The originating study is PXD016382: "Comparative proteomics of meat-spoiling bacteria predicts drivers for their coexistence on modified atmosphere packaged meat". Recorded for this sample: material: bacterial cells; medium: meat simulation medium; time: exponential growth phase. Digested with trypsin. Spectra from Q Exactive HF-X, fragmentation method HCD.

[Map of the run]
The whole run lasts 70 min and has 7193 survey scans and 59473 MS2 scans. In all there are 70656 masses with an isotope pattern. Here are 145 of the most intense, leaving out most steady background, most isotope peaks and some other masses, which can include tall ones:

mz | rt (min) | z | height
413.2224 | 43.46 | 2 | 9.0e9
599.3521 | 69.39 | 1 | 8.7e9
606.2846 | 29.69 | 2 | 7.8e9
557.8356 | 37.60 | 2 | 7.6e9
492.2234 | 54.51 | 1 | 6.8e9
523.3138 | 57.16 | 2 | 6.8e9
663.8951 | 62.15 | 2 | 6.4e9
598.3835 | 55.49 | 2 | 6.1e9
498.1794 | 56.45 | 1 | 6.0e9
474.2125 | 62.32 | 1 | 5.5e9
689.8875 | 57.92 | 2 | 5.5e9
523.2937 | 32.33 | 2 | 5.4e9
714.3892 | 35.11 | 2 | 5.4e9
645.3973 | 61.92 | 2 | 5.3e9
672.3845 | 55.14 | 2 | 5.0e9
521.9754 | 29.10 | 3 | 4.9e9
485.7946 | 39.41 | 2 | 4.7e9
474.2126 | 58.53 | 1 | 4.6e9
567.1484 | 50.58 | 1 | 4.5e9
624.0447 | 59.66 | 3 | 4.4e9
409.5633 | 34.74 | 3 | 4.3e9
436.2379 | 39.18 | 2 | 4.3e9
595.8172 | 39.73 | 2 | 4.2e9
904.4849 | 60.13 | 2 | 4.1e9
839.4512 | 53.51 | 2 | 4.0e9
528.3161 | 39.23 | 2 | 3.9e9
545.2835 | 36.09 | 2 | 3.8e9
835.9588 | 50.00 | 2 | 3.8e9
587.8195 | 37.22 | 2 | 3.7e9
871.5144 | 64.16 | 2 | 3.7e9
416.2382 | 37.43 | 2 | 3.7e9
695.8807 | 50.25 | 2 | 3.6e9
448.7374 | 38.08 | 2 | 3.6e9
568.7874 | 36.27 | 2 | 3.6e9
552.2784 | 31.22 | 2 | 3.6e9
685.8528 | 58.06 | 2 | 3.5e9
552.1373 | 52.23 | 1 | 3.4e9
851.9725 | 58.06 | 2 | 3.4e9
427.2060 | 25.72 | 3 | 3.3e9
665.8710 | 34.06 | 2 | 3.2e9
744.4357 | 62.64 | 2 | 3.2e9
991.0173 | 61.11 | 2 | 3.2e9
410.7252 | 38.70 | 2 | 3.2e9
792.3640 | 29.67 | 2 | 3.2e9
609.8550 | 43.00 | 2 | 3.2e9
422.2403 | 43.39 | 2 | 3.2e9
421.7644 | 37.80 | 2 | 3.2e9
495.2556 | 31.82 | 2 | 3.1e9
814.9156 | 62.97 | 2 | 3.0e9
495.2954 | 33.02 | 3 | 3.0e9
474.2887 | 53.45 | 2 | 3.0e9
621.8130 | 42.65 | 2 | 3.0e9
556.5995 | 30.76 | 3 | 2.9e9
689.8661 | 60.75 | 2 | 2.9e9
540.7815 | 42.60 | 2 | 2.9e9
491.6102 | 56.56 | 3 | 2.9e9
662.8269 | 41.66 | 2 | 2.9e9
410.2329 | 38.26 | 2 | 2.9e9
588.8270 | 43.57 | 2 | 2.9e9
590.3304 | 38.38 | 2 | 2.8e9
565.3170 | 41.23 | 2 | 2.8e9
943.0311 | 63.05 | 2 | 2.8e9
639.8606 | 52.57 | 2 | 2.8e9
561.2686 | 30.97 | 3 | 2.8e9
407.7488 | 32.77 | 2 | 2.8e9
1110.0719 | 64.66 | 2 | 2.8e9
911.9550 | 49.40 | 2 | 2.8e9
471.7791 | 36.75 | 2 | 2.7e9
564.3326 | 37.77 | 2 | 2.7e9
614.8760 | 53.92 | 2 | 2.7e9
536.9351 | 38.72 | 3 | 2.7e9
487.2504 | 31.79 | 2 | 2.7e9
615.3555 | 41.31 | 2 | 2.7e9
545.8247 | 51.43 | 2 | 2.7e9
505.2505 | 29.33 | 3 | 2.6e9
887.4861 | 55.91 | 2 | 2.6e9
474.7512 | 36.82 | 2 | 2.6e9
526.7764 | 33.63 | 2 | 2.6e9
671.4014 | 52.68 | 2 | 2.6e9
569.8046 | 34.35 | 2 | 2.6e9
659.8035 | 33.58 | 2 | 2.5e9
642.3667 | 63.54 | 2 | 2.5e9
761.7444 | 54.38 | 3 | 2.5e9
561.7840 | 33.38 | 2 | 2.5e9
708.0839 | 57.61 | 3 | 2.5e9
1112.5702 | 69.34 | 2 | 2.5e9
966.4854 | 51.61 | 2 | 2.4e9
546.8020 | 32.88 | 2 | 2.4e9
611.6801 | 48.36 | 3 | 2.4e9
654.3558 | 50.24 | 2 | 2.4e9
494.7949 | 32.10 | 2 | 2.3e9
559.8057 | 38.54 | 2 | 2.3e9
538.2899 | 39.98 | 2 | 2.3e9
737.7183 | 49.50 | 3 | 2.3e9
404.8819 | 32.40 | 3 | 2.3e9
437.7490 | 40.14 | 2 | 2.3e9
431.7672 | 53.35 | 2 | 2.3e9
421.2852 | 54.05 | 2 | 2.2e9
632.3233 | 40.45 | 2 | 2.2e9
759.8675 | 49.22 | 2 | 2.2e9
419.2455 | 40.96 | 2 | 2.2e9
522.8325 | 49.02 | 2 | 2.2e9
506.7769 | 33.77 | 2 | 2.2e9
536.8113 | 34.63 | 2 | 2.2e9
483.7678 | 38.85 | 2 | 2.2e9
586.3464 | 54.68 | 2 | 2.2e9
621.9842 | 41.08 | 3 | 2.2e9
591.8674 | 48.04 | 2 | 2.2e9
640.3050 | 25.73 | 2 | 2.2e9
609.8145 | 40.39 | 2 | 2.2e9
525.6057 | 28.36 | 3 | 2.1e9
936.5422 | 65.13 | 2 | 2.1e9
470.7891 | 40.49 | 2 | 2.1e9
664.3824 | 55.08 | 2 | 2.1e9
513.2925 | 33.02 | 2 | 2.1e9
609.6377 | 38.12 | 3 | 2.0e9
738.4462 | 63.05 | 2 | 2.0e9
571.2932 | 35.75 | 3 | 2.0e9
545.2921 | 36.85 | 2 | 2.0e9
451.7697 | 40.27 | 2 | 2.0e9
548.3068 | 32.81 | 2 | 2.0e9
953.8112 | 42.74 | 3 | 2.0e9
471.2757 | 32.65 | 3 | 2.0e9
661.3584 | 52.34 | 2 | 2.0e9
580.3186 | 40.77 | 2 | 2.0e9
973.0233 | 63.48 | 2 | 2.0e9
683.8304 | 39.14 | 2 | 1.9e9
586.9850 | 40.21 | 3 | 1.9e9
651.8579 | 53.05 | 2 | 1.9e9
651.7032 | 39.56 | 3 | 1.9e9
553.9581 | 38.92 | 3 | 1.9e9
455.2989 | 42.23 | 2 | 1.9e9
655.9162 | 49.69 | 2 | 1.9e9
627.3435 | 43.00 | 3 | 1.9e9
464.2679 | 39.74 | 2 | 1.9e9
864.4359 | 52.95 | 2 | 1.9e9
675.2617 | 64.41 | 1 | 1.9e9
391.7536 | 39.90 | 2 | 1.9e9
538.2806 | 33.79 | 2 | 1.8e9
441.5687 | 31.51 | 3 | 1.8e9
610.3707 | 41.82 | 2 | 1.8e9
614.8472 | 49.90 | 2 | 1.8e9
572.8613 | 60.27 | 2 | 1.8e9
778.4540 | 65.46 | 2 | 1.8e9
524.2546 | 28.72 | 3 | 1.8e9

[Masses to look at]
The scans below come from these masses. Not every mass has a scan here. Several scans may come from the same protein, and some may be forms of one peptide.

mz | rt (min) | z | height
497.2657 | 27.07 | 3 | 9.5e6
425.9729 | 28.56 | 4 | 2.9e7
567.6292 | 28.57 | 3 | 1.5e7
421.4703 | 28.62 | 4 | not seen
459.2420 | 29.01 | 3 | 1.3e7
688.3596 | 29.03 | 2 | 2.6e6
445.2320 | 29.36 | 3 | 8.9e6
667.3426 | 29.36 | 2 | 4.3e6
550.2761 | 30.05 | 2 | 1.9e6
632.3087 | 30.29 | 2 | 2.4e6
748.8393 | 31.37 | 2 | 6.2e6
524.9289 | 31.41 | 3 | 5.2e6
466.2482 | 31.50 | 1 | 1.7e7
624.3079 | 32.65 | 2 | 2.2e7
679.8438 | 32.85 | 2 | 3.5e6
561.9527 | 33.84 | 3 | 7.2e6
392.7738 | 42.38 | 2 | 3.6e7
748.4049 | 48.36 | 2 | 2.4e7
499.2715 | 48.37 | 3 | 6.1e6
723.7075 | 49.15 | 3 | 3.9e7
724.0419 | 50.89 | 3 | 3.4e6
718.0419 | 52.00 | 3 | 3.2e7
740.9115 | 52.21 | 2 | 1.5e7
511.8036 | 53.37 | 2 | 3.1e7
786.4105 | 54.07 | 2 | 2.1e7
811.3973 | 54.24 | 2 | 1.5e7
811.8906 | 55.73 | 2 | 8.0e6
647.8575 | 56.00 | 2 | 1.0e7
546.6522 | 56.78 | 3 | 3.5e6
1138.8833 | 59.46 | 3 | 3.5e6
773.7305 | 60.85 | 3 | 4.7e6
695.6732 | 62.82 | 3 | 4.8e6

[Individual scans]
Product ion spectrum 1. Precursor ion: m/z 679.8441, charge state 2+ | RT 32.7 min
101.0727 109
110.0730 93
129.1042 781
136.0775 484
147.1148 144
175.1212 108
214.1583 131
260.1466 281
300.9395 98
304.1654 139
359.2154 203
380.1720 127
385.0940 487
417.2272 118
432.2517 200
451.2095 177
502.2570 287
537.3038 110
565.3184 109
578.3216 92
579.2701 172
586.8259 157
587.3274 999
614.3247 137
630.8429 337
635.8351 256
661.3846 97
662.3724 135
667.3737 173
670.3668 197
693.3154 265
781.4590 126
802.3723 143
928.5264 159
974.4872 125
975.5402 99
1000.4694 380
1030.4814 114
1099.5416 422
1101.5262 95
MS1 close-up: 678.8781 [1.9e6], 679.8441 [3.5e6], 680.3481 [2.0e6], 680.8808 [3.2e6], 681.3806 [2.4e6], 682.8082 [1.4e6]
Top hit: MKVSFNETSSTK
Probability correct: 90%
Protein: Ribonuclease R (rnr, A0A5F0MHQ2)
Explained peaks:
  147.1148 y1+
  1000.4694 y9+
  1099.5416 y10+
  614.3247 y11++
  260.1466 b2+
  359.2154 b3+
  129.1042 y1-H2O+

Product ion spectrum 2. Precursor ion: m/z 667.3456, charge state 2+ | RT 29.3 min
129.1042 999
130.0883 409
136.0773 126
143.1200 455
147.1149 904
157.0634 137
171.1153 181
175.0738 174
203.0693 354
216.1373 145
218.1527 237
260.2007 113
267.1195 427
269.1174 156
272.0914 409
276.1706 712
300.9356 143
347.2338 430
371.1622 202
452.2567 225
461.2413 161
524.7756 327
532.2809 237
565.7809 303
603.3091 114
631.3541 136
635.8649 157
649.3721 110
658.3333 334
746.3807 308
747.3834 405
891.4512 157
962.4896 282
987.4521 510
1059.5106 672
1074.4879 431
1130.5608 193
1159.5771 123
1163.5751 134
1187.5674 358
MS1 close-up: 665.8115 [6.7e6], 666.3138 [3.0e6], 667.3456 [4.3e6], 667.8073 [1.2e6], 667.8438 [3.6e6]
Top hit: AVDAERETDSLK
Probability correct: 90%
Protein: Ribonuclease R (rnr, A0A5F0MHQ2)
Explained peaks:
  147.1149 y1+
  260.2007 y2+
  347.2338 y3+
  524.7756 y9++
  1163.5751 y10+
  171.1153 b2+
  987.4521 b9+
  1074.4879 b10+
  1187.5674 b11+
  129.1042 y1-H2O+
  130.0883 y1-NH3+
  143.1200 a2+
  1159.5771 a11+
  658.3333 precursor-H2O++

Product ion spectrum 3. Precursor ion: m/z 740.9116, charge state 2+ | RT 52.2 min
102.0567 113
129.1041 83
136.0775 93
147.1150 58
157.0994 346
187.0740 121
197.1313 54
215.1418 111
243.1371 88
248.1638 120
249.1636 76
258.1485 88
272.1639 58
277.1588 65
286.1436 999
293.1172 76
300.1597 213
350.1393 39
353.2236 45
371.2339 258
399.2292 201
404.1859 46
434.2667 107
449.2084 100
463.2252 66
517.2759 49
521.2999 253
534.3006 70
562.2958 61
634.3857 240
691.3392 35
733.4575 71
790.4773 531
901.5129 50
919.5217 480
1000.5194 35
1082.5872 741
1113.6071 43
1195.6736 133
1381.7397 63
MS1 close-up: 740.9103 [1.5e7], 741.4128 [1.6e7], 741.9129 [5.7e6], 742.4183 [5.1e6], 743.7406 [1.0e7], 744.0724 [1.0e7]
Top hit: VGEIYEGVISSVTK
Probability correct: 99%
Protein: Ribonuclease R (rnr, A0A5F0MHQ2)
Explained peaks:
  147.1150 y1+
  248.1638 y2+
  434.2667 y4+
  521.2999 y5+
  634.3857 y6+
  733.4575 y7+
  790.4773 y8+
  919.5217 y9+
  1082.5872 y10+
  1195.6736 y11+
  1381.7397 y13+
  157.0994 b2+
  286.1436 b3+
  399.2292 b4+
  562.2958 b5+
  691.3392 b6+
  901.5129 y9-H2O+
  129.1041 a2+
  258.1485 a3+
  371.2339 a4+
  534.3006 a5+
  187.0740 int. GE
  215.1418 int. EI-CO
  243.1371 int. EI
  249.1636 int. IY-CO
  277.1588 int. IY
  293.1172 int. YE
  300.1597 int. GEI
  350.1393 int. YEG
  449.2084 int. YEGV
  463.2252 int. GEIY
  102.0567 Imm-E
  136.0775 Imm-Y

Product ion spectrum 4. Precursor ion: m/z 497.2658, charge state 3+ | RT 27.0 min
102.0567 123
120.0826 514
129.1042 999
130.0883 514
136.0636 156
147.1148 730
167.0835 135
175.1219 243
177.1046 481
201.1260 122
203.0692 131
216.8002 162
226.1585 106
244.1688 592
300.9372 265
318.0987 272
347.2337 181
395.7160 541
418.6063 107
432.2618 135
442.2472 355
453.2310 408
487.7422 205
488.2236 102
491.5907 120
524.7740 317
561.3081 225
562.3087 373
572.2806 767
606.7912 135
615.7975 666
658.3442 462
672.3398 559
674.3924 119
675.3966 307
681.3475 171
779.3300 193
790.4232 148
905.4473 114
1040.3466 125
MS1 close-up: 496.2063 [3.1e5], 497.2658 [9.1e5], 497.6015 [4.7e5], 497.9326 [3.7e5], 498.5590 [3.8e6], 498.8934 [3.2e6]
Relative to scan 2, this peptide measures about 156.10 Da heavier. The peaks in common include scan 2's y1+, y3+ and y9++.
Top hit: RAVDAERETDSLK
Probability correct: 85%
Protein: Ribonuclease R (rnr, A0A5F0MHQ2)
Explained peaks:
  147.1148 y1+
  347.2337 y3+
  524.7740 y9++
  442.2472 b4+
  572.2806 b10++
  615.7975 b11++
  672.3398 b12++
  129.1042 y1-H2O+
  130.0883 y1-NH3+
  606.7912 b11-H2O++
  491.5907 precursor-NH3+++
  102.0567 Imm-E

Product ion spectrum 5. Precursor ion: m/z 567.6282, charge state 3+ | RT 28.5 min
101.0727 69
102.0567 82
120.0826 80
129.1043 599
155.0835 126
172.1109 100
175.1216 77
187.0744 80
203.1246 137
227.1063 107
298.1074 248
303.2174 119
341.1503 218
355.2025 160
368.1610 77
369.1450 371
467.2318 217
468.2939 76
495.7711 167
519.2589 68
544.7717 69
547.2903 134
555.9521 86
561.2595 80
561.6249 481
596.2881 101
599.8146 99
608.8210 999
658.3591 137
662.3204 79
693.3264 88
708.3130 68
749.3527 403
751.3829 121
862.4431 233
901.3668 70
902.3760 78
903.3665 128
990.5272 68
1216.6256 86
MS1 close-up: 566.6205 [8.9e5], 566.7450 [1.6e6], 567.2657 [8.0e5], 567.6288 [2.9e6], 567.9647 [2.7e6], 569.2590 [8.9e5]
Top hit: QADAVPEKISDEDRK
Probability correct: 99%
Protein: Ribonuclease R (rnr, A0A5F0MHQ2)
Explained peaks:
  303.2174 y2+
  547.2903 y4+
  662.3204 y5+
  749.3527 y6+
  862.4431 y7+
  990.5272 y8+
  495.7711 y8++
  1216.6256 y10+
  608.8210 y10++
  658.3591 y11++
  751.3829 y13++
  129.1043 y1-H2O+
  599.8146 y10-H2O++
  298.1074 b3-NH3+
  368.1610 b4-H2O+
  369.1450 b4-NH3+
  467.2318 b5-H2O+
  693.3264 b7-H2O+
  101.0727 a1+
  172.1109 a2+
  561.6249 precursor-H2O+++
  187.0744 int. AD
  227.1063 int. PE
  355.2025 int. PEK
  102.0567 Imm-E

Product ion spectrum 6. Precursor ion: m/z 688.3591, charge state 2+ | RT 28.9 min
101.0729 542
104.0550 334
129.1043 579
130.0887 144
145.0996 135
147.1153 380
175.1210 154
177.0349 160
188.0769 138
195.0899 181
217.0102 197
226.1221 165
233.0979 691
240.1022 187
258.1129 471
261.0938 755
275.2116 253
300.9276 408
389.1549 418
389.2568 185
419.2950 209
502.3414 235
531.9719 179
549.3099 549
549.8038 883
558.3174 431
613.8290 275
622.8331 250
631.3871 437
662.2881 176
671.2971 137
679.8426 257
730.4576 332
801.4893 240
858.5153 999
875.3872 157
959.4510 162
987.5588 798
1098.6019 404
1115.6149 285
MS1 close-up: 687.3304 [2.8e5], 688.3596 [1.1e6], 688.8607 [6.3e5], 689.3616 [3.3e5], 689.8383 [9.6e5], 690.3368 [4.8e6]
Top hit: MEQEGAVELNKK
Probability correct: 99%
Protein: Ribonuclease R (rnr, A0A5F0MHQ2)
Explained peaks:
  147.1153 y1+
  275.2116 y2+
  389.2568 y3+
  502.3414 y4+
  631.3871 y5+
  730.4576 y6+
  801.4893 y7+
  858.5153 y8+
  987.5588 y9+
  1115.6149 y10+
  558.3174 y10++
  622.8331 y11++
  261.0938 b2+
  389.1549 b3+
  129.1043 y1-H2O+
  130.0887 y1-NH3+
  1098.6019 y10-NH3+
  549.3099 y10-H2O++
  549.8038 y10-NH3++
  613.8290 y11-H2O++
  233.0979 a2+
  679.8426 precursor-NH3++
  240.1022 int. EQ-H2O
  258.1129 int. EQ
  101.0729 Imm-Q
  104.0550 Imm-M

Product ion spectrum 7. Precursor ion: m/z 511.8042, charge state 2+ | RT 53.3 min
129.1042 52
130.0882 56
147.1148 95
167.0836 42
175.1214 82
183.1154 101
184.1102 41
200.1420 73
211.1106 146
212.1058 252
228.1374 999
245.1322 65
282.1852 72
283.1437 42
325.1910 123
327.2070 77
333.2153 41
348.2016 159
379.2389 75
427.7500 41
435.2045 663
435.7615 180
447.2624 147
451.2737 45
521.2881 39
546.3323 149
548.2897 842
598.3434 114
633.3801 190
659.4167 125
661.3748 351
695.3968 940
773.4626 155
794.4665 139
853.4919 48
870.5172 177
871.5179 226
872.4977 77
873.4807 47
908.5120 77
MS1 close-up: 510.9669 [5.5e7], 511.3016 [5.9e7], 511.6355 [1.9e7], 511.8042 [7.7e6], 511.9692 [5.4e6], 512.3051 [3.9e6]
Top hit: LNVPFIYR selected as M+1
Probability correct: 99%
Protein: Ribonuclease R (rnr, A0A5F0MHQ2)
Explained peaks:
  175.1214 y1+
  451.2737 y3+
  598.3434 y4+
  695.3968 y5+
  348.2016 y5++
  794.4665 y6+
  908.5120 y7+
  228.1374 b2+
  327.2070 b3+
  211.1106 b2-NH3+
  200.1420 a2+

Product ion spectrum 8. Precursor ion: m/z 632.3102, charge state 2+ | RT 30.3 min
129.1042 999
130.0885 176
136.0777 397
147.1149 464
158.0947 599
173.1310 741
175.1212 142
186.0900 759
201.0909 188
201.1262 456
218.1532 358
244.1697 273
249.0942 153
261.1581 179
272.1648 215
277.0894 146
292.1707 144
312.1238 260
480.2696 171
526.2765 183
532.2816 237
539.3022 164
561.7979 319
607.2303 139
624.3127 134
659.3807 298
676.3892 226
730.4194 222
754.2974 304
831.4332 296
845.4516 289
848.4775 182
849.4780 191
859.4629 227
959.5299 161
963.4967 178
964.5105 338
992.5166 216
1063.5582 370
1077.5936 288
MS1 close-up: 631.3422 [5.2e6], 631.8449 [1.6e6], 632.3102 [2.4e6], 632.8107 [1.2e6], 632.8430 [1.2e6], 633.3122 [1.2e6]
Top hit: M[+15.9949]EQEGAVELNK
Probability correct: 90%
Protein: Ribonuclease R (rnr, A0A5F0MHQ2)
Explained peaks:
  147.1149 y1+
  261.1581 y2+
  730.4194 y7+
  859.4629 y8+
  277.0894 b2+
  129.1042 y1-H2O+
  130.0885 y1-NH3+
  249.0942 a2+
Looks chimeric with: TVAFGEPSKEAK/2 at m/z 632.34, with b2+ 201.1262, y2+ 218.1532, b3+ 272.1648, y6+ 659.3807, y8+ 845.4516, y9+ 992.5166, y10+ 1063.5582

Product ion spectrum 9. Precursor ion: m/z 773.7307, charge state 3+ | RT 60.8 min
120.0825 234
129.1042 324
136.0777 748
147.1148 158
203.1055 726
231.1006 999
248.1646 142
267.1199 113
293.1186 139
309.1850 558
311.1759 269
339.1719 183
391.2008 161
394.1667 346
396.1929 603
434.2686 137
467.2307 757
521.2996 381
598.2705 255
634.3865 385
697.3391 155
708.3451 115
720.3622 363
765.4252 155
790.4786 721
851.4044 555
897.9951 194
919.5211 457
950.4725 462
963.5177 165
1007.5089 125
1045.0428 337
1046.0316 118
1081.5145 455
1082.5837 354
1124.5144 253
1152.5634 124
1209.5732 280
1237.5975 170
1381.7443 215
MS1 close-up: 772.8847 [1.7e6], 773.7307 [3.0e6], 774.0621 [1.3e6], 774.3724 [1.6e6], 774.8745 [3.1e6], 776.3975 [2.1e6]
Relative to scan 3, this peptide measures about 838.36 Da heavier. Recurring here: that scan's y2+, y4+, y5+, y6+, y8+, y9+, y10+ and y13+. Shifted by that mass: that scan's b3+ to 1124.5144 (b10+ here), b4+ to 1237.5975 (b11+ here).
Top hit: TEYMADKVGEIYEGVISSVTK
Probability correct: 99%
Protein: Ribonuclease R (rnr, A0A5F0MHQ2)
Explained peaks:
  147.1148 y1+
  248.1646 y2+
  434.2686 y4+
  521.2996 y5+
  634.3865 y6+
  790.4786 y8+
  919.5211 y9+
  1082.5837 y10+
  1381.7443 y13+
  897.9951 y17++
  963.5177 y18++
  1045.0428 y19++
  231.1006 b2+
  394.1667 b3+
  1124.5144 b10+
  1237.5975 b11+
  129.1042 y1-H2O+
  309.1850 y6-NH3++
  203.1055 a2+
  293.1186 int. EY
  136.0777 Imm-Y

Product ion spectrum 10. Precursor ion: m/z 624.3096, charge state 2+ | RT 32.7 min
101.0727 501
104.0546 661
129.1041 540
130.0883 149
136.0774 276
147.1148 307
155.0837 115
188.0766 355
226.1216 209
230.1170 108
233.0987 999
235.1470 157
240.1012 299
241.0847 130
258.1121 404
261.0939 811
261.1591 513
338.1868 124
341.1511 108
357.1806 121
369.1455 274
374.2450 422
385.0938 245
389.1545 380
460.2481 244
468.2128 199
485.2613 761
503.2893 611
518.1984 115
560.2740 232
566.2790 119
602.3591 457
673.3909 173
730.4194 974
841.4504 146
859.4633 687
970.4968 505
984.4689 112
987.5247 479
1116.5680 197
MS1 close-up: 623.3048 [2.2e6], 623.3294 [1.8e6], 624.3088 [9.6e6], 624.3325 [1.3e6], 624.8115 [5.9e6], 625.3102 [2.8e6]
Compared with scan 8, this peptide measures about 16.00 Da lighter. Shared peaks include scan 8's y1+, y2+, y7+ and y8+. Moved by the same mass: scan 8's b2+ to 261.0939.
Top hit: MEQEGAVELNK
Probability correct: 99%
Protein: Ribonuclease R (rnr, A0A5F0MHQ2)
Explained peaks:
  147.1148 y1+
  261.1591 y2+
  374.2450 y3+
  503.2893 y4+
  602.3591 y5+
  673.3909 y6+
  730.4194 y7+
  859.4633 y8+
  987.5247 y9+
  1116.5680 y10+
  261.0939 b2+
  389.1545 b3+
  518.1984 b4+
  129.1041 y1-H2O+
  130.0883 y1-NH3+
  841.4504 y8-H2O+
  970.4968 y9-NH3+
  485.2613 y9-H2O++
  233.0987 a2+
  230.1170 int. EQ-CO
  240.1012 int. EQ-H2O
  258.1121 int. EQ
  357.1806 int. ELN
  101.0727 Imm-Q
  104.0546 Imm-M

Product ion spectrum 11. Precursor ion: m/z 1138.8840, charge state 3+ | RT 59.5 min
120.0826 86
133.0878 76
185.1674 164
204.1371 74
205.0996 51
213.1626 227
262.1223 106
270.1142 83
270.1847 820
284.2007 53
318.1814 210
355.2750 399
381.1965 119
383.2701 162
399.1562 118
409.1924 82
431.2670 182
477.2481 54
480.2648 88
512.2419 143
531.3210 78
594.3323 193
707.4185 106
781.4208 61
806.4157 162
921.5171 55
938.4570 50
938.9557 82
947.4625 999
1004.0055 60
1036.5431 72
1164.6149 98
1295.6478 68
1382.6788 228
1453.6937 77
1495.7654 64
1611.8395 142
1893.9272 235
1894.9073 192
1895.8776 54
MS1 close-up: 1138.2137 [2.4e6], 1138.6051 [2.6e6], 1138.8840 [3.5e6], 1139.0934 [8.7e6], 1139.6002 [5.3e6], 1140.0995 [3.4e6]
Top hit: GFGFVSIEDEDDDVYIPQGHTNFALDGDIVK selected as M+2
Probability correct: 60%
Protein: Ribonuclease R (rnr, A0A5F0MHQ2), if the peptide is right
Explained peaks:
  531.3210 y5+
  1611.8395 y15+
  806.4157 y15++
  205.0996 b2+
  262.1223 b3+
  409.1924 b4+
  480.2648 y9-H2O++
  381.1965 a4+
  120.0826 Imm-F

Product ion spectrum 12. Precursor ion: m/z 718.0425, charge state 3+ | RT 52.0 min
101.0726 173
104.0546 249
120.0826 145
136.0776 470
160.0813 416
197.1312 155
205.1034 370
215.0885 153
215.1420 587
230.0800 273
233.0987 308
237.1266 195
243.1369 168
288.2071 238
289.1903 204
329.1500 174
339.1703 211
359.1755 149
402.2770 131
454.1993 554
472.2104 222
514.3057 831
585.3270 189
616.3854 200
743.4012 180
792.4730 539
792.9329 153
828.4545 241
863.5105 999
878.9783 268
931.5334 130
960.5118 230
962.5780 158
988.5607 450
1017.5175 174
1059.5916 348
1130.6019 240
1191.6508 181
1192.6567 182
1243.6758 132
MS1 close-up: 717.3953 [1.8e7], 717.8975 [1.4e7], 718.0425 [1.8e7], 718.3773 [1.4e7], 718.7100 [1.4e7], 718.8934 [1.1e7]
Top hit: MTYTAVNQILMEKDPEIR
Probability correct: 99%
Protein: Ribonuclease R (rnr, A0A5F0MHQ2)
Explained peaks:
  288.2071 y2+
  514.3057 y4+
  1017.5175 y8+
  1130.6019 y9+
  743.4012 y12++
  792.9329 y13++
  828.4545 y14++
  878.9783 y15++
  960.5118 y16++
  233.0987 b2+
  215.0885 b2-H2O+
  205.1034 a2+
  101.0726 Imm-Q
  104.0546 Imm-M
  136.0776 Imm-Y
Looks chimeric with: EINDVAGFSVIAAK/2 at m/z 717.40, with b2+ 243.1369, y3+ 289.1903, y4+ 402.2770, b4+ 472.2104, y8+ 792.4730, y9+ 863.5105, y10+ 962.5780, y12+ 1191.6508

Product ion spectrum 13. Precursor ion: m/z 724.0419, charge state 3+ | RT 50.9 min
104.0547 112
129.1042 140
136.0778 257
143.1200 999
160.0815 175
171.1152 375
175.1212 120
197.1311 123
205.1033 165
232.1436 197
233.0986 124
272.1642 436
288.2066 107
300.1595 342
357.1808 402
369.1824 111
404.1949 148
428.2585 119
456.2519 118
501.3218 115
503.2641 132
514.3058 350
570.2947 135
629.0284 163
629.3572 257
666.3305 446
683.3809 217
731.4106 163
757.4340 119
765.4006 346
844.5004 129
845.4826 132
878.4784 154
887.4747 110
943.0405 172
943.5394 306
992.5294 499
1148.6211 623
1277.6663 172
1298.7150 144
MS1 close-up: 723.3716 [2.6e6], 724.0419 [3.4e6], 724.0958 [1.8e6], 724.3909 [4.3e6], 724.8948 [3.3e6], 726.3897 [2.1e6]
Top hit: MTYTAVNQILM[+15.9949]EKDPEIR selected as M+2
Probability correct: 75%
Lower-ranked matches: MTYTAVN[+0.9840]QILM[+15.9949]EKDPEIR selected as M+1, probability 5%
A deamidated peptide is hard to tell from a heavier isotope of the unmodified one.
Protein: Ribonuclease R (rnr, A0A5F0MHQ2), if the peptide is right
Explained peaks (first sequence):
  175.1212 y1+
  288.2066 y2+
  514.3058 y4+
  757.4340 y6+
  233.0986 b2+
  205.1033 a2+
  104.0547 Imm-M
  136.0778 Imm-Y

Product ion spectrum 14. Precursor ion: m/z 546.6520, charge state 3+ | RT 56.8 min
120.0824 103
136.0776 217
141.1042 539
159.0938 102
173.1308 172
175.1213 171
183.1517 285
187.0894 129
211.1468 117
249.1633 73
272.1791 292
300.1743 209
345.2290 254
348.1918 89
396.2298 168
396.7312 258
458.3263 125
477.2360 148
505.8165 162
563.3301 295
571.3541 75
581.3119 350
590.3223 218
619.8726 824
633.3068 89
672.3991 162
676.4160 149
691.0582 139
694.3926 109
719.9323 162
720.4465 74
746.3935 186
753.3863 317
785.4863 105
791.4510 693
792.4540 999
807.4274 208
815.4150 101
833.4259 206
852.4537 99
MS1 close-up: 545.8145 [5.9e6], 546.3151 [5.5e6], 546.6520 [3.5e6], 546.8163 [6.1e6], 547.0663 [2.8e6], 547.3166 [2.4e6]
Top hit: TIKDTILVYLENSK selected as M+1
Probability correct: 90%
Protein: Ribonuclease R (rnr, A0A5F0MHQ2)
Explained peaks:
  348.1918 y3+
  477.2360 y4+
  590.3223 y5+
  753.3863 y6+
  852.4537 y7+
  672.3991 b6+
  785.4863 b7+
  136.0776 Imm-Y

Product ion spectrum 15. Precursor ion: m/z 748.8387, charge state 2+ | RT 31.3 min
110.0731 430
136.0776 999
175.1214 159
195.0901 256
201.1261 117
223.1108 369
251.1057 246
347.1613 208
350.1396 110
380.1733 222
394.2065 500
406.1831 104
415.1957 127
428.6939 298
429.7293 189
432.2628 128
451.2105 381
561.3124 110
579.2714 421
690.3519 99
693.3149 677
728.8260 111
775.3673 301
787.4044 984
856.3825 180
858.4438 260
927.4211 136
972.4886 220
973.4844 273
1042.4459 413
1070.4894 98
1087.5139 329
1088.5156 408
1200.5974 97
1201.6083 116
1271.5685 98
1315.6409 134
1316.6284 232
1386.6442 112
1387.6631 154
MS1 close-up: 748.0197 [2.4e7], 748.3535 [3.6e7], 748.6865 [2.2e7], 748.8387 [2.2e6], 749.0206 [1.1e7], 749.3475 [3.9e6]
Top hit: not identified

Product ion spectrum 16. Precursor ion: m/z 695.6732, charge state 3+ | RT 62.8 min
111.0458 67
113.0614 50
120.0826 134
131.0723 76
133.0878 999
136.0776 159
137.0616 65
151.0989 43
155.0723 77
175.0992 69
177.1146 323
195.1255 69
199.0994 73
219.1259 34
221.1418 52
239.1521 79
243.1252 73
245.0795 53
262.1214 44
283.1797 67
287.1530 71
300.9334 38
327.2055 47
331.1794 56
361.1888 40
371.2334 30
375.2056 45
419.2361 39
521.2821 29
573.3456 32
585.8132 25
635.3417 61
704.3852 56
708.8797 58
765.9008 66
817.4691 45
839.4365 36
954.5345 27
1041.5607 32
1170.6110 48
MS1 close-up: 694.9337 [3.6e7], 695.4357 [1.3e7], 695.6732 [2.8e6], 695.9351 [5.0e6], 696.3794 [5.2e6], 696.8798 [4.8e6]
Top hit: EDYFNFVESHLMLVGER
Probability correct: 99%
Protein: Ribonuclease R (rnr, A0A5F0MHQ2)
Explained peaks:
  361.1888 y3+
  573.3456 y5+
  704.3852 y6+
  817.4691 y7+
  954.5345 y8+
  1041.5607 y9+
  521.2821 y9++
  1170.6110 y10+
  585.8132 y10++
  635.3417 y11++
  708.8797 y12++
  765.9008 y13++
  839.4365 y14++
  245.0795 b2+
  120.0826 Imm-F
  136.0776 Imm-Y

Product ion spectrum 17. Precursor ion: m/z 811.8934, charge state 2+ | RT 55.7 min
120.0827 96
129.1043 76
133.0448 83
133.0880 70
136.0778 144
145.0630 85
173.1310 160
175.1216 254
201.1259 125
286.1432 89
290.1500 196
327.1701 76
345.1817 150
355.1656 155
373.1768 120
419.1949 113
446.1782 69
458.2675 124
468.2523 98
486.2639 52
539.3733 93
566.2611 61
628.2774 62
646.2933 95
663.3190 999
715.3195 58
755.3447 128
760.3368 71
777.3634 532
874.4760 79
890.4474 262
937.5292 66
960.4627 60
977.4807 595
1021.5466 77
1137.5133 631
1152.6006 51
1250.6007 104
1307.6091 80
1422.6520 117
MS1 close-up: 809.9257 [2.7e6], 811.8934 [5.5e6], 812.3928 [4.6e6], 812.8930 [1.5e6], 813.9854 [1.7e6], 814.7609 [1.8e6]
Top hit: LSN[+0.9840]GLC[+57.0215]SLNPFEDR
Probability correct: 99%
Protein: Ribonuclease R (rnr, A0A5F0MHQ2)
Explained peaks:
  175.1216 y1+
  290.1500 y2+
  419.1949 y3+
  566.2611 y4+
  663.3190 y5+
  777.3634 y6+
  890.4474 y7+
  977.4807 y8+
  1137.5133 y9+
  1250.6007 y10+
  1422.6520 y12+
  755.3447 y13++
  201.1259 b2+
  373.1768 b4+
  486.2639 b5+
  646.2933 b6+
  960.4627 b9+
  760.3368 y6-NH3+
  355.1656 b4-H2O+
  468.2523 b5-H2O+
  715.3195 b7-H2O+
  173.1310 a2+
  345.1817 a4+
  458.2675 a5+
  286.1432 int. N[+0.9840]GL
  446.1782 int. N[+0.9840]GLC[+57.0215]
  120.0827 Imm-F
  133.0448 Imm-C(cam)

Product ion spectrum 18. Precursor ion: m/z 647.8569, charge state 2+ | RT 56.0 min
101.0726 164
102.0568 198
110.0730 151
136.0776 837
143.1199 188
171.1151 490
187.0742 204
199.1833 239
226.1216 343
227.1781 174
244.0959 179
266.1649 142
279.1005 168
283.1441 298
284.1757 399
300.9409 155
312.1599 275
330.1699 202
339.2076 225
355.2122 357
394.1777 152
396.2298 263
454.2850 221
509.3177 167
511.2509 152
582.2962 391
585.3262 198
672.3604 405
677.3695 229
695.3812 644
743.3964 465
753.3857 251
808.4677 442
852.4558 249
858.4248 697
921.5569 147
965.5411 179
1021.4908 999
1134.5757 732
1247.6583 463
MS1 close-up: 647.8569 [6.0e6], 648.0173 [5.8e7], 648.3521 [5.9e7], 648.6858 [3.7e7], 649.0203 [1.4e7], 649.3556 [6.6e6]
Top hit: DTILVYLENSK
Probability correct: 90%
Protein: Ribonuclease R (rnr, A0A5F0MHQ2)
Explained peaks:
  753.3857 y6+
  852.4558 y7+
  965.5411 y8+
  330.1699 b3+
  312.1599 b3-H2O+
  136.0776 Imm-Y

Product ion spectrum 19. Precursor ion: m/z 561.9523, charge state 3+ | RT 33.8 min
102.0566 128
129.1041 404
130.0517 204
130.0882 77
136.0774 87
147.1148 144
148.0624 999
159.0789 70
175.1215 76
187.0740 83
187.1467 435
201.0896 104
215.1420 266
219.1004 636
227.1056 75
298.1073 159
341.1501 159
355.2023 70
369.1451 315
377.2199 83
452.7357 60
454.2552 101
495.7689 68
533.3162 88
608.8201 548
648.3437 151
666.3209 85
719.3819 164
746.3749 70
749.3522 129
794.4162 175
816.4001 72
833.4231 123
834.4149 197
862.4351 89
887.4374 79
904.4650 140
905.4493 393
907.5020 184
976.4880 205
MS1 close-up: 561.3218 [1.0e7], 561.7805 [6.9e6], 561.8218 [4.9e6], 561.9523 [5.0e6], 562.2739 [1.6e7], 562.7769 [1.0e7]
Against scan 5, the neutral mass is about 17.03 Da lighter. Shared peaks include that scan's y6+, y7+, y8++ and y10++.
Top hit: [-17.0265]-QADAVPEKISDEDRK
Probability correct: 99%
Protein: Ribonuclease R (rnr, A0A5F0MHQ2)
Explained peaks:
  147.1148 y1+
  749.3522 y6+
  862.4351 y7+
  495.7689 y8++
  608.8201 y10++
  298.1073 b3+
  369.1451 b4+
  129.1041 y1-H2O+
  130.0882 y1-NH3+
  341.1501 a4+
  102.0566 Imm-E
Looks chimeric with: KYGLADANAAE/2 at m/z 561.78, with y1+ 148.0624, y2+ 219.1004, b5+ 533.3162, b6+ 648.3437, b7+ 719.3819, b8+ 833.4231, b9+ 904.4650

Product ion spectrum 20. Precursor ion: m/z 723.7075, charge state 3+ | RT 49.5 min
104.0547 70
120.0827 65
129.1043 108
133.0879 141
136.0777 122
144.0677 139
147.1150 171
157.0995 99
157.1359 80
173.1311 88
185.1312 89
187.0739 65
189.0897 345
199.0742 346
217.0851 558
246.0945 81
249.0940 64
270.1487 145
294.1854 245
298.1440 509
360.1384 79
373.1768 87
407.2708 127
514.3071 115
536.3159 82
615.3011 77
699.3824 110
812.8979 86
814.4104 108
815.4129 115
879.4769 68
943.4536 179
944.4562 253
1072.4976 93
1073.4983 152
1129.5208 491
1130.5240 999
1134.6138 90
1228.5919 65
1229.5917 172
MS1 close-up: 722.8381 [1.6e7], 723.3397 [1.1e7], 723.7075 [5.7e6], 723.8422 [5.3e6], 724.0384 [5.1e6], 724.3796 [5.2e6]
Top hit: unassigned

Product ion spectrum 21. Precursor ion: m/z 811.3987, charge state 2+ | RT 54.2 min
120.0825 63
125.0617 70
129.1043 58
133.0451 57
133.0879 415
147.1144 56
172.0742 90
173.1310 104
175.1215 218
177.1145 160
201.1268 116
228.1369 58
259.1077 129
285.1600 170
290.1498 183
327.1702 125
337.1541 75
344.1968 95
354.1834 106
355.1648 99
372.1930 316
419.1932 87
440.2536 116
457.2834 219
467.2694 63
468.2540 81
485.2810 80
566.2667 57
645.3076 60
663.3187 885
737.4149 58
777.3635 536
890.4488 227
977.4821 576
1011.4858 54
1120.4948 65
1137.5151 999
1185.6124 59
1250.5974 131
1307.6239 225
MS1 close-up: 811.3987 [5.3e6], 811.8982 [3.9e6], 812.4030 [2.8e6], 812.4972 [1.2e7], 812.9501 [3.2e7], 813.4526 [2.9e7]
Relative to scan 17, this peptide measures about 0.99 Da lighter. The peaks in common include that scan's y3+, y4+, y5+, y6+, y7+, y8+, y9+ and y10+. Moved by the same mass: scan 17's b4+ to 372.1930, b5+ to 485.2810, b6+ to 645.3076.
Top hit: LSNGLC[+57.0215]SLNPFEDR
Probability correct: 99%
Protein: Ribonuclease R (rnr, A0A5F0MHQ2)
Explained peaks:
  175.1215 y1+
  290.1498 y2+
  419.1932 y3+
  566.2667 y4+
  663.3187 y5+
  777.3635 y6+
  890.4488 y7+
  977.4821 y8+
  1137.5151 y9+
  1250.5974 y10+
  1307.6239 y11+
  201.1268 b2+
  372.1930 b4+
  485.2810 b5+
  645.3076 b6+
  1120.4948 y9-NH3+
  354.1834 b4-H2O+
  355.1648 b4-NH3+
  467.2694 b5-H2O+
  468.2540 b5-NH3+
  173.1310 a2+
  344.1968 a4+
  457.2834 a5+
  172.0742 int. NG
  228.1369 int. LN
  259.1077 int. SNG
  285.1600 int. NGL
  120.0825 Imm-F
  133.0451 Imm-C(cam)

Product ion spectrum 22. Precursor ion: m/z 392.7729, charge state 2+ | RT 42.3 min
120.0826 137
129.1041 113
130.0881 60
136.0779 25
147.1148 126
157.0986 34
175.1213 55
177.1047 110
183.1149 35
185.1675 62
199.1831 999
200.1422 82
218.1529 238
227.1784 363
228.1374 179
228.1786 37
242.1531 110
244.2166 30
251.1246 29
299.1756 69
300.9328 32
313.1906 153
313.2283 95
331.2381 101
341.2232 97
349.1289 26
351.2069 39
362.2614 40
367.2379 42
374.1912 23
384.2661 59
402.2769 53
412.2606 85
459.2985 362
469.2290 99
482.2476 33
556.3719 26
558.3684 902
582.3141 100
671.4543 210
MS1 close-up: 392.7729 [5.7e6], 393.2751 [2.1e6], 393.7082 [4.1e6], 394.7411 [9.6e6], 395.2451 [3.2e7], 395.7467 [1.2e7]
Top hit: LLVGALAK
Probability correct: 99%
Protein: Ribonuclease R (rnr, A0A5F0MHQ2)
Explained peaks:
  147.1148 y1+
  218.1529 y2+
  331.2381 y3+
  402.2769 y4+
  459.2985 y5+
  558.3684 y6+
  671.4543 y7+
  227.1784 b2+
  129.1041 y1-H2O+
  130.0881 y1-NH3+
  200.1422 y2-H2O+
  313.2283 y3-H2O+
  384.2661 y4-H2O+
  199.1831 a2+
  157.0986 int. VG
  228.1374 int. VGA
  242.1531 int. GAL
  313.1906 int. GALA
  341.2232 int. LVGA

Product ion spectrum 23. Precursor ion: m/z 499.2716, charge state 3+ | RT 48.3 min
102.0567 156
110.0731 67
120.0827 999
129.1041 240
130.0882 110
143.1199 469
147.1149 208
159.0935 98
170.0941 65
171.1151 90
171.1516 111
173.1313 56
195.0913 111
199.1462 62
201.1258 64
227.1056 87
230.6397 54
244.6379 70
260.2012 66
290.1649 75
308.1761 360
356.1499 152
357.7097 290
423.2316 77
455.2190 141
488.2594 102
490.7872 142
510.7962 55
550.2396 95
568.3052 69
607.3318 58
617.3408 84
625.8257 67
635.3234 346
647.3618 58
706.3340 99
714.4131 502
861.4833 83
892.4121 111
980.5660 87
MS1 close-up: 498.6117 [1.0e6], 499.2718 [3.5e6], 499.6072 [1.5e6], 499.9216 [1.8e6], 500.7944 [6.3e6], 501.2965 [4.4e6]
Top hit: HGIPTEFPEEVLK
Probability correct: 99%
Protein: Ribonuclease R (rnr, A0A5F0MHQ2)
Explained peaks:
  147.1149 y1+
  260.2012 y2+
  714.4131 y6+
  357.7097 y6++
  861.4833 y7+
  195.0913 b2+
  308.1761 b3+
  635.3234 b6+
  129.1041 y1-H2O+
  130.0882 y1-NH3+
  290.1649 b3-H2O+
  244.6379 b5-H2O++
  607.3318 a6+
  143.1199 int. GI-CO
  171.1151 int. GI
  227.1056 int. PE
  356.1499 int. PEE
  455.2190 int. PEEV
  568.3052 int. PEEVL
  102.0567 Imm-E
  110.0731 Imm-H
  120.0827 Imm-F

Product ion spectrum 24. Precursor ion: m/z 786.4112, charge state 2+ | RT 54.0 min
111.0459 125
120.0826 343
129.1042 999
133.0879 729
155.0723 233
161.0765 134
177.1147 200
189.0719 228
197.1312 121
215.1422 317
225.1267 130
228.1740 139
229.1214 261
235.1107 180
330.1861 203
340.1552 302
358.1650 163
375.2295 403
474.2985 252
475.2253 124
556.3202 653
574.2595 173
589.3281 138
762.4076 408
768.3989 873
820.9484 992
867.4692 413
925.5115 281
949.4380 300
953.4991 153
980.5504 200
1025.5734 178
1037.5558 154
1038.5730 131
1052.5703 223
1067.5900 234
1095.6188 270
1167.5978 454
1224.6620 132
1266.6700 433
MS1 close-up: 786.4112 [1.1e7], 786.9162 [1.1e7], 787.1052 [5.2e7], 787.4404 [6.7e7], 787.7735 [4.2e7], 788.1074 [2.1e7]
Top hit: EIDFSIVPDPNTPK
Probability correct: 90%
Protein: Ribonuclease R (rnr, A0A5F0MHQ2)
Explained peaks:
  556.3202 y5+
  768.3989 y7+
  867.4692 y8+
  980.5504 y9+
  1067.5900 y10+
  358.1650 b3+
  129.1042 y1-H2O+
  225.1267 b2-H2O+
  340.1552 b3-H2O+
  574.2595 b5-H2O+
  215.1422 a2+
  120.0826 Imm-F

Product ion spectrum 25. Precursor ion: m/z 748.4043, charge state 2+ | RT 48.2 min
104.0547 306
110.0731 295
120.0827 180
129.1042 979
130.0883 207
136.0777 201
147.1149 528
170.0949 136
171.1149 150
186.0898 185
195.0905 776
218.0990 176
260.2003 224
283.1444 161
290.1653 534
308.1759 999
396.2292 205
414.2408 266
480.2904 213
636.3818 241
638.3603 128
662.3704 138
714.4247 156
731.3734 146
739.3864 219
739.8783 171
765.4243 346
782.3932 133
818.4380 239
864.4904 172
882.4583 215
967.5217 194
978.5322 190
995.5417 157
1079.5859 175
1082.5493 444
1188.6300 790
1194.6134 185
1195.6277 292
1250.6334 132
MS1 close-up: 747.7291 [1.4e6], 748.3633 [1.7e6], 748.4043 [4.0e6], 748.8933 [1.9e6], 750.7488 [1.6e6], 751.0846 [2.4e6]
The same neutral mass as scan 23, in a different charge state and at about the same time. Recurring here: scan 23's b2+, b3+, y1+ and y2+.
Top hit: HGIPTEFPEEVLK
Probability correct: 90%
Protein: Ribonuclease R (rnr, A0A5F0MHQ2)
Explained peaks:
  147.1149 y1+
  260.2003 y2+
  1188.6300 y10+
  195.0905 b2+
  308.1759 b3+
  782.3932 b7+
  129.1042 y1-H2O+
  130.0883 y1-NH3+
  290.1653 b3-H2O+
  171.1149 int. GI
  110.0731 Imm-H
  120.0827 Imm-F

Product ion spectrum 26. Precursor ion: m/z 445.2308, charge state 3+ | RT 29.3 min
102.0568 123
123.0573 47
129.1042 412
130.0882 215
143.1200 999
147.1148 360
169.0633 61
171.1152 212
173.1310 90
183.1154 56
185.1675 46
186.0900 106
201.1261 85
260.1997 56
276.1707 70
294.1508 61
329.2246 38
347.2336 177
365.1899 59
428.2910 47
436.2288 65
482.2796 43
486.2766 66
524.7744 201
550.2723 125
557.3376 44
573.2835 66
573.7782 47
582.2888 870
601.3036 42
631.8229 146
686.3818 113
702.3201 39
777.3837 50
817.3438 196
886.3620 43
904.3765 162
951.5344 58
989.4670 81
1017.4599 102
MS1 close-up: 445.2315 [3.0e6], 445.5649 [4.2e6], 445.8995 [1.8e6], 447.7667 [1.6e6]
The same neutral mass as scan 2, in a different charge state and at about the same time. The peaks in common include scan 2's b2+, y1+, y2+, y3+ and y9++.
Top hit: AVDAERETDSLK
Probability correct: 99%
Protein: Ribonuclease R (rnr, A0A5F0MHQ2)
Explained peaks:
  147.1148 y1+
  260.1997 y2+
  347.2336 y3+
  524.7744 y9++
  582.2888 y10++
  631.8229 y11++
  171.1152 b2+
  129.1042 y1-H2O+
  130.0882 y1-NH3+
  329.2246 y3-H2O+
  573.2835 y10-H2O++
  573.7782 y10-NH3++
  143.1200 a2+
  173.1310 int. SL-CO
  183.1154 int. SL-H2O
  201.1261 int. SL
  102.0568 Imm-E
Looks chimeric with: KVTVEEVNAAM[+15.9949]K/3 at m/z 445.58, with y2+ 294.1508, y3+ 365.1899, b4+ 428.2910, y4+ 436.2288, y5+ 550.2723, b5+ 557.3376, b6+ 686.3818

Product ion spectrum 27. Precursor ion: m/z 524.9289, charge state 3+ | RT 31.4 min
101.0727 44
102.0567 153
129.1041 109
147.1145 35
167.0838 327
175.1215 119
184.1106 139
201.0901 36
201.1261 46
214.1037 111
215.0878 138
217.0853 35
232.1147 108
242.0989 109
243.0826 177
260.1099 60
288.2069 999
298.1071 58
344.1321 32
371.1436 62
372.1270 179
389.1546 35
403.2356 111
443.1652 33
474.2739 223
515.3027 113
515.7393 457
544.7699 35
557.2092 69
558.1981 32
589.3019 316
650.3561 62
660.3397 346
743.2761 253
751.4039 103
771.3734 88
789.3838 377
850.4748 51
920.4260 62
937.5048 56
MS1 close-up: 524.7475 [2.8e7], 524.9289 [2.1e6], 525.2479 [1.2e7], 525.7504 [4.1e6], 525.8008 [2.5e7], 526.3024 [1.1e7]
Top hit: QADAVPEKISDEDR
Probability correct: 25%
Protein: Ribonuclease R (rnr, A0A5F0MHQ2), if the peptide is right
Explained peaks:
  175.1215 y1+
  544.7699 y9++
  201.0901 y3-H2O++
  298.1071 b3-NH3+
  101.0727 a1+

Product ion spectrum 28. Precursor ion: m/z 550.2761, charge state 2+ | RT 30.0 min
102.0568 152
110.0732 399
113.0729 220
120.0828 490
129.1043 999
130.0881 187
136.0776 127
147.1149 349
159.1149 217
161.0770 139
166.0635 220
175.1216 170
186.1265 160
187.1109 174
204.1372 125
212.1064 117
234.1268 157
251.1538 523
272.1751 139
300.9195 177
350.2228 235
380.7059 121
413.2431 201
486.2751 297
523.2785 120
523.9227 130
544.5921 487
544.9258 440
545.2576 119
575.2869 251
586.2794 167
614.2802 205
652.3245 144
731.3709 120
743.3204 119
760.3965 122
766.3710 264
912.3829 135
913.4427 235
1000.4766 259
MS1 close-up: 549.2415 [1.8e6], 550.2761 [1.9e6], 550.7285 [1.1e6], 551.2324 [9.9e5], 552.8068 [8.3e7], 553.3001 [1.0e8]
Top hit: VSFNETSSTK
Probability correct: 99%
Protein: Ribonuclease R (rnr, A0A5F0MHQ2)
Explained peaks:
  147.1149 y1+
  523.2785 y5+
  652.3245 y6+
  766.3710 y7+
  913.4427 y8+
  1000.4766 y9+
  187.1109 b2+
  129.1043 y1-H2O+
  130.0881 y1-NH3+
  159.1149 a2+
  102.0568 Imm-E
  120.0828 Imm-F

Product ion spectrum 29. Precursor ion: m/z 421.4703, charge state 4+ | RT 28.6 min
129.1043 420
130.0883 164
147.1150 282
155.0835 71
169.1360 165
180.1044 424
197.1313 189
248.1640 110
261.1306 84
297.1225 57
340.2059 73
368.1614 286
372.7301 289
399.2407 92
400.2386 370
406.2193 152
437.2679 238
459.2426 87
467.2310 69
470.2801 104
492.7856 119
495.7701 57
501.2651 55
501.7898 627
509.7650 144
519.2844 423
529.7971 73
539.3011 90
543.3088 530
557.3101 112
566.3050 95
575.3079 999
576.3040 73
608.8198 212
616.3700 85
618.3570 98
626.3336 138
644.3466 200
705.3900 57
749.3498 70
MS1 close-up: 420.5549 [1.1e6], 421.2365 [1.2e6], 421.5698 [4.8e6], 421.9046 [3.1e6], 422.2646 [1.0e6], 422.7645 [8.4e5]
Top hit: QAD[-18.0106]AVPEKISDEDRK
Probability correct: 35%
Protein: Ribonuclease R (rnr, A0A5F0MHQ2), if the peptide is right
Explained peaks:
  147.1150 y1+
  749.3498 y6+
  495.7701 y8++
  608.8198 y10++
  406.2193 y10+++
  297.1225 b3+
  368.1614 b4+
  467.2310 b5+
  129.1043 y1-H2O+
  130.0883 y1-NH3+
  400.2386 y3-H2O+
  459.2426 b9-NH3++

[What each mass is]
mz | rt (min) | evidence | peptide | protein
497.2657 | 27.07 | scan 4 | RAVDAERETDSLK | rnr
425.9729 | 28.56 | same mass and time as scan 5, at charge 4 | QADAVPEKISDEDRK | rnr
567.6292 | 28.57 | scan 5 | QADAVPEKISDEDRK | rnr
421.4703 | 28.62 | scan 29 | QAD[-18.0106]AVPEKISDEDRK (only a guess) | rnr, if the peptide is right
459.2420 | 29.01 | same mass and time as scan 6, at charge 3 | MEQEGAVELNKK | rnr
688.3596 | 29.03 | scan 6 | MEQEGAVELNKK | rnr
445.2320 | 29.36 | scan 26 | AVDAERETDSLK | rnr
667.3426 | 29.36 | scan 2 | AVDAERETDSLK | rnr
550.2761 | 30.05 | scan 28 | VSFNETSSTK | rnr
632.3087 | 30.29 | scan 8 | M[+15.9949]EQEGAVELNK | rnr
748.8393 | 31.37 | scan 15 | no label | -
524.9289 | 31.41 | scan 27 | QADAVPEKISDEDR (only a guess) | rnr, if the peptide is right
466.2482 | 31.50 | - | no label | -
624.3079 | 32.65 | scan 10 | MEQEGAVELNK | rnr
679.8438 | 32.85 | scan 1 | MKVSFNETSSTK | rnr
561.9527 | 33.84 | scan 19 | [-17.0265]-QADAVPEKISDEDRK | rnr
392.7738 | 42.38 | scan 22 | LLVGALAK | rnr
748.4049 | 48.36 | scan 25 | HGIPTEFPEEVLK | rnr
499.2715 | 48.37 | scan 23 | HGIPTEFPEEVLK | rnr
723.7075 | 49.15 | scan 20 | no label | -
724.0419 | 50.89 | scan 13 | MTYTAVNQILM[+15.9949]EKDPEIR selected as M+2 (uncertain) | rnr, if the peptide is right
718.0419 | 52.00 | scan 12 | MTYTAVNQILMEKDPEIR | rnr
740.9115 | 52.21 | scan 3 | VGEIYEGVISSVTK | rnr
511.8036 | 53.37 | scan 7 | LNVPFIYR selected as M+1 | rnr
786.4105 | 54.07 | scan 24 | EIDFSIVPDPNTPK | rnr
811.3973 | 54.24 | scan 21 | LSNGLC[+57.0215]SLNPFEDR | rnr
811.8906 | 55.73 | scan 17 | LSN[+0.9840]GLC[+57.0215]SLNPFEDR | rnr
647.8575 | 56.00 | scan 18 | DTILVYLENSK | rnr
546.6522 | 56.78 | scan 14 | TIKDTILVYLENSK selected as M+1 | rnr
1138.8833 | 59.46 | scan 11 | GFGFVSIEDEDDDVYIPQGHTNFALDGDIVK selected as M+2 (uncertain) | rnr, if the peptide is right
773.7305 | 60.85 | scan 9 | TEYMADKVGEIYEGVISSVTK | rnr
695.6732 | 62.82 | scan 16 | EDYFNFVESHLMLVGER | rnr

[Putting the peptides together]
- Scans 1, 2, 3, 4, 5, 6, 7, 8, 9, 10, 12, 14, 16, 17, 18, 19, 21, 22, 23, 24, 25, 26 and 28: 18 peptides of Ribonuclease R (rnr, A0A5F0MHQ2). These scans cover residues 6-19, 42-61, 232-259, 338-351, 382-399, 479-486, 618-630, 632-652, 674-690, 714-727 and 770-781 of its 804 residues. Scans 11, 13, 27 and 29 may belong here too.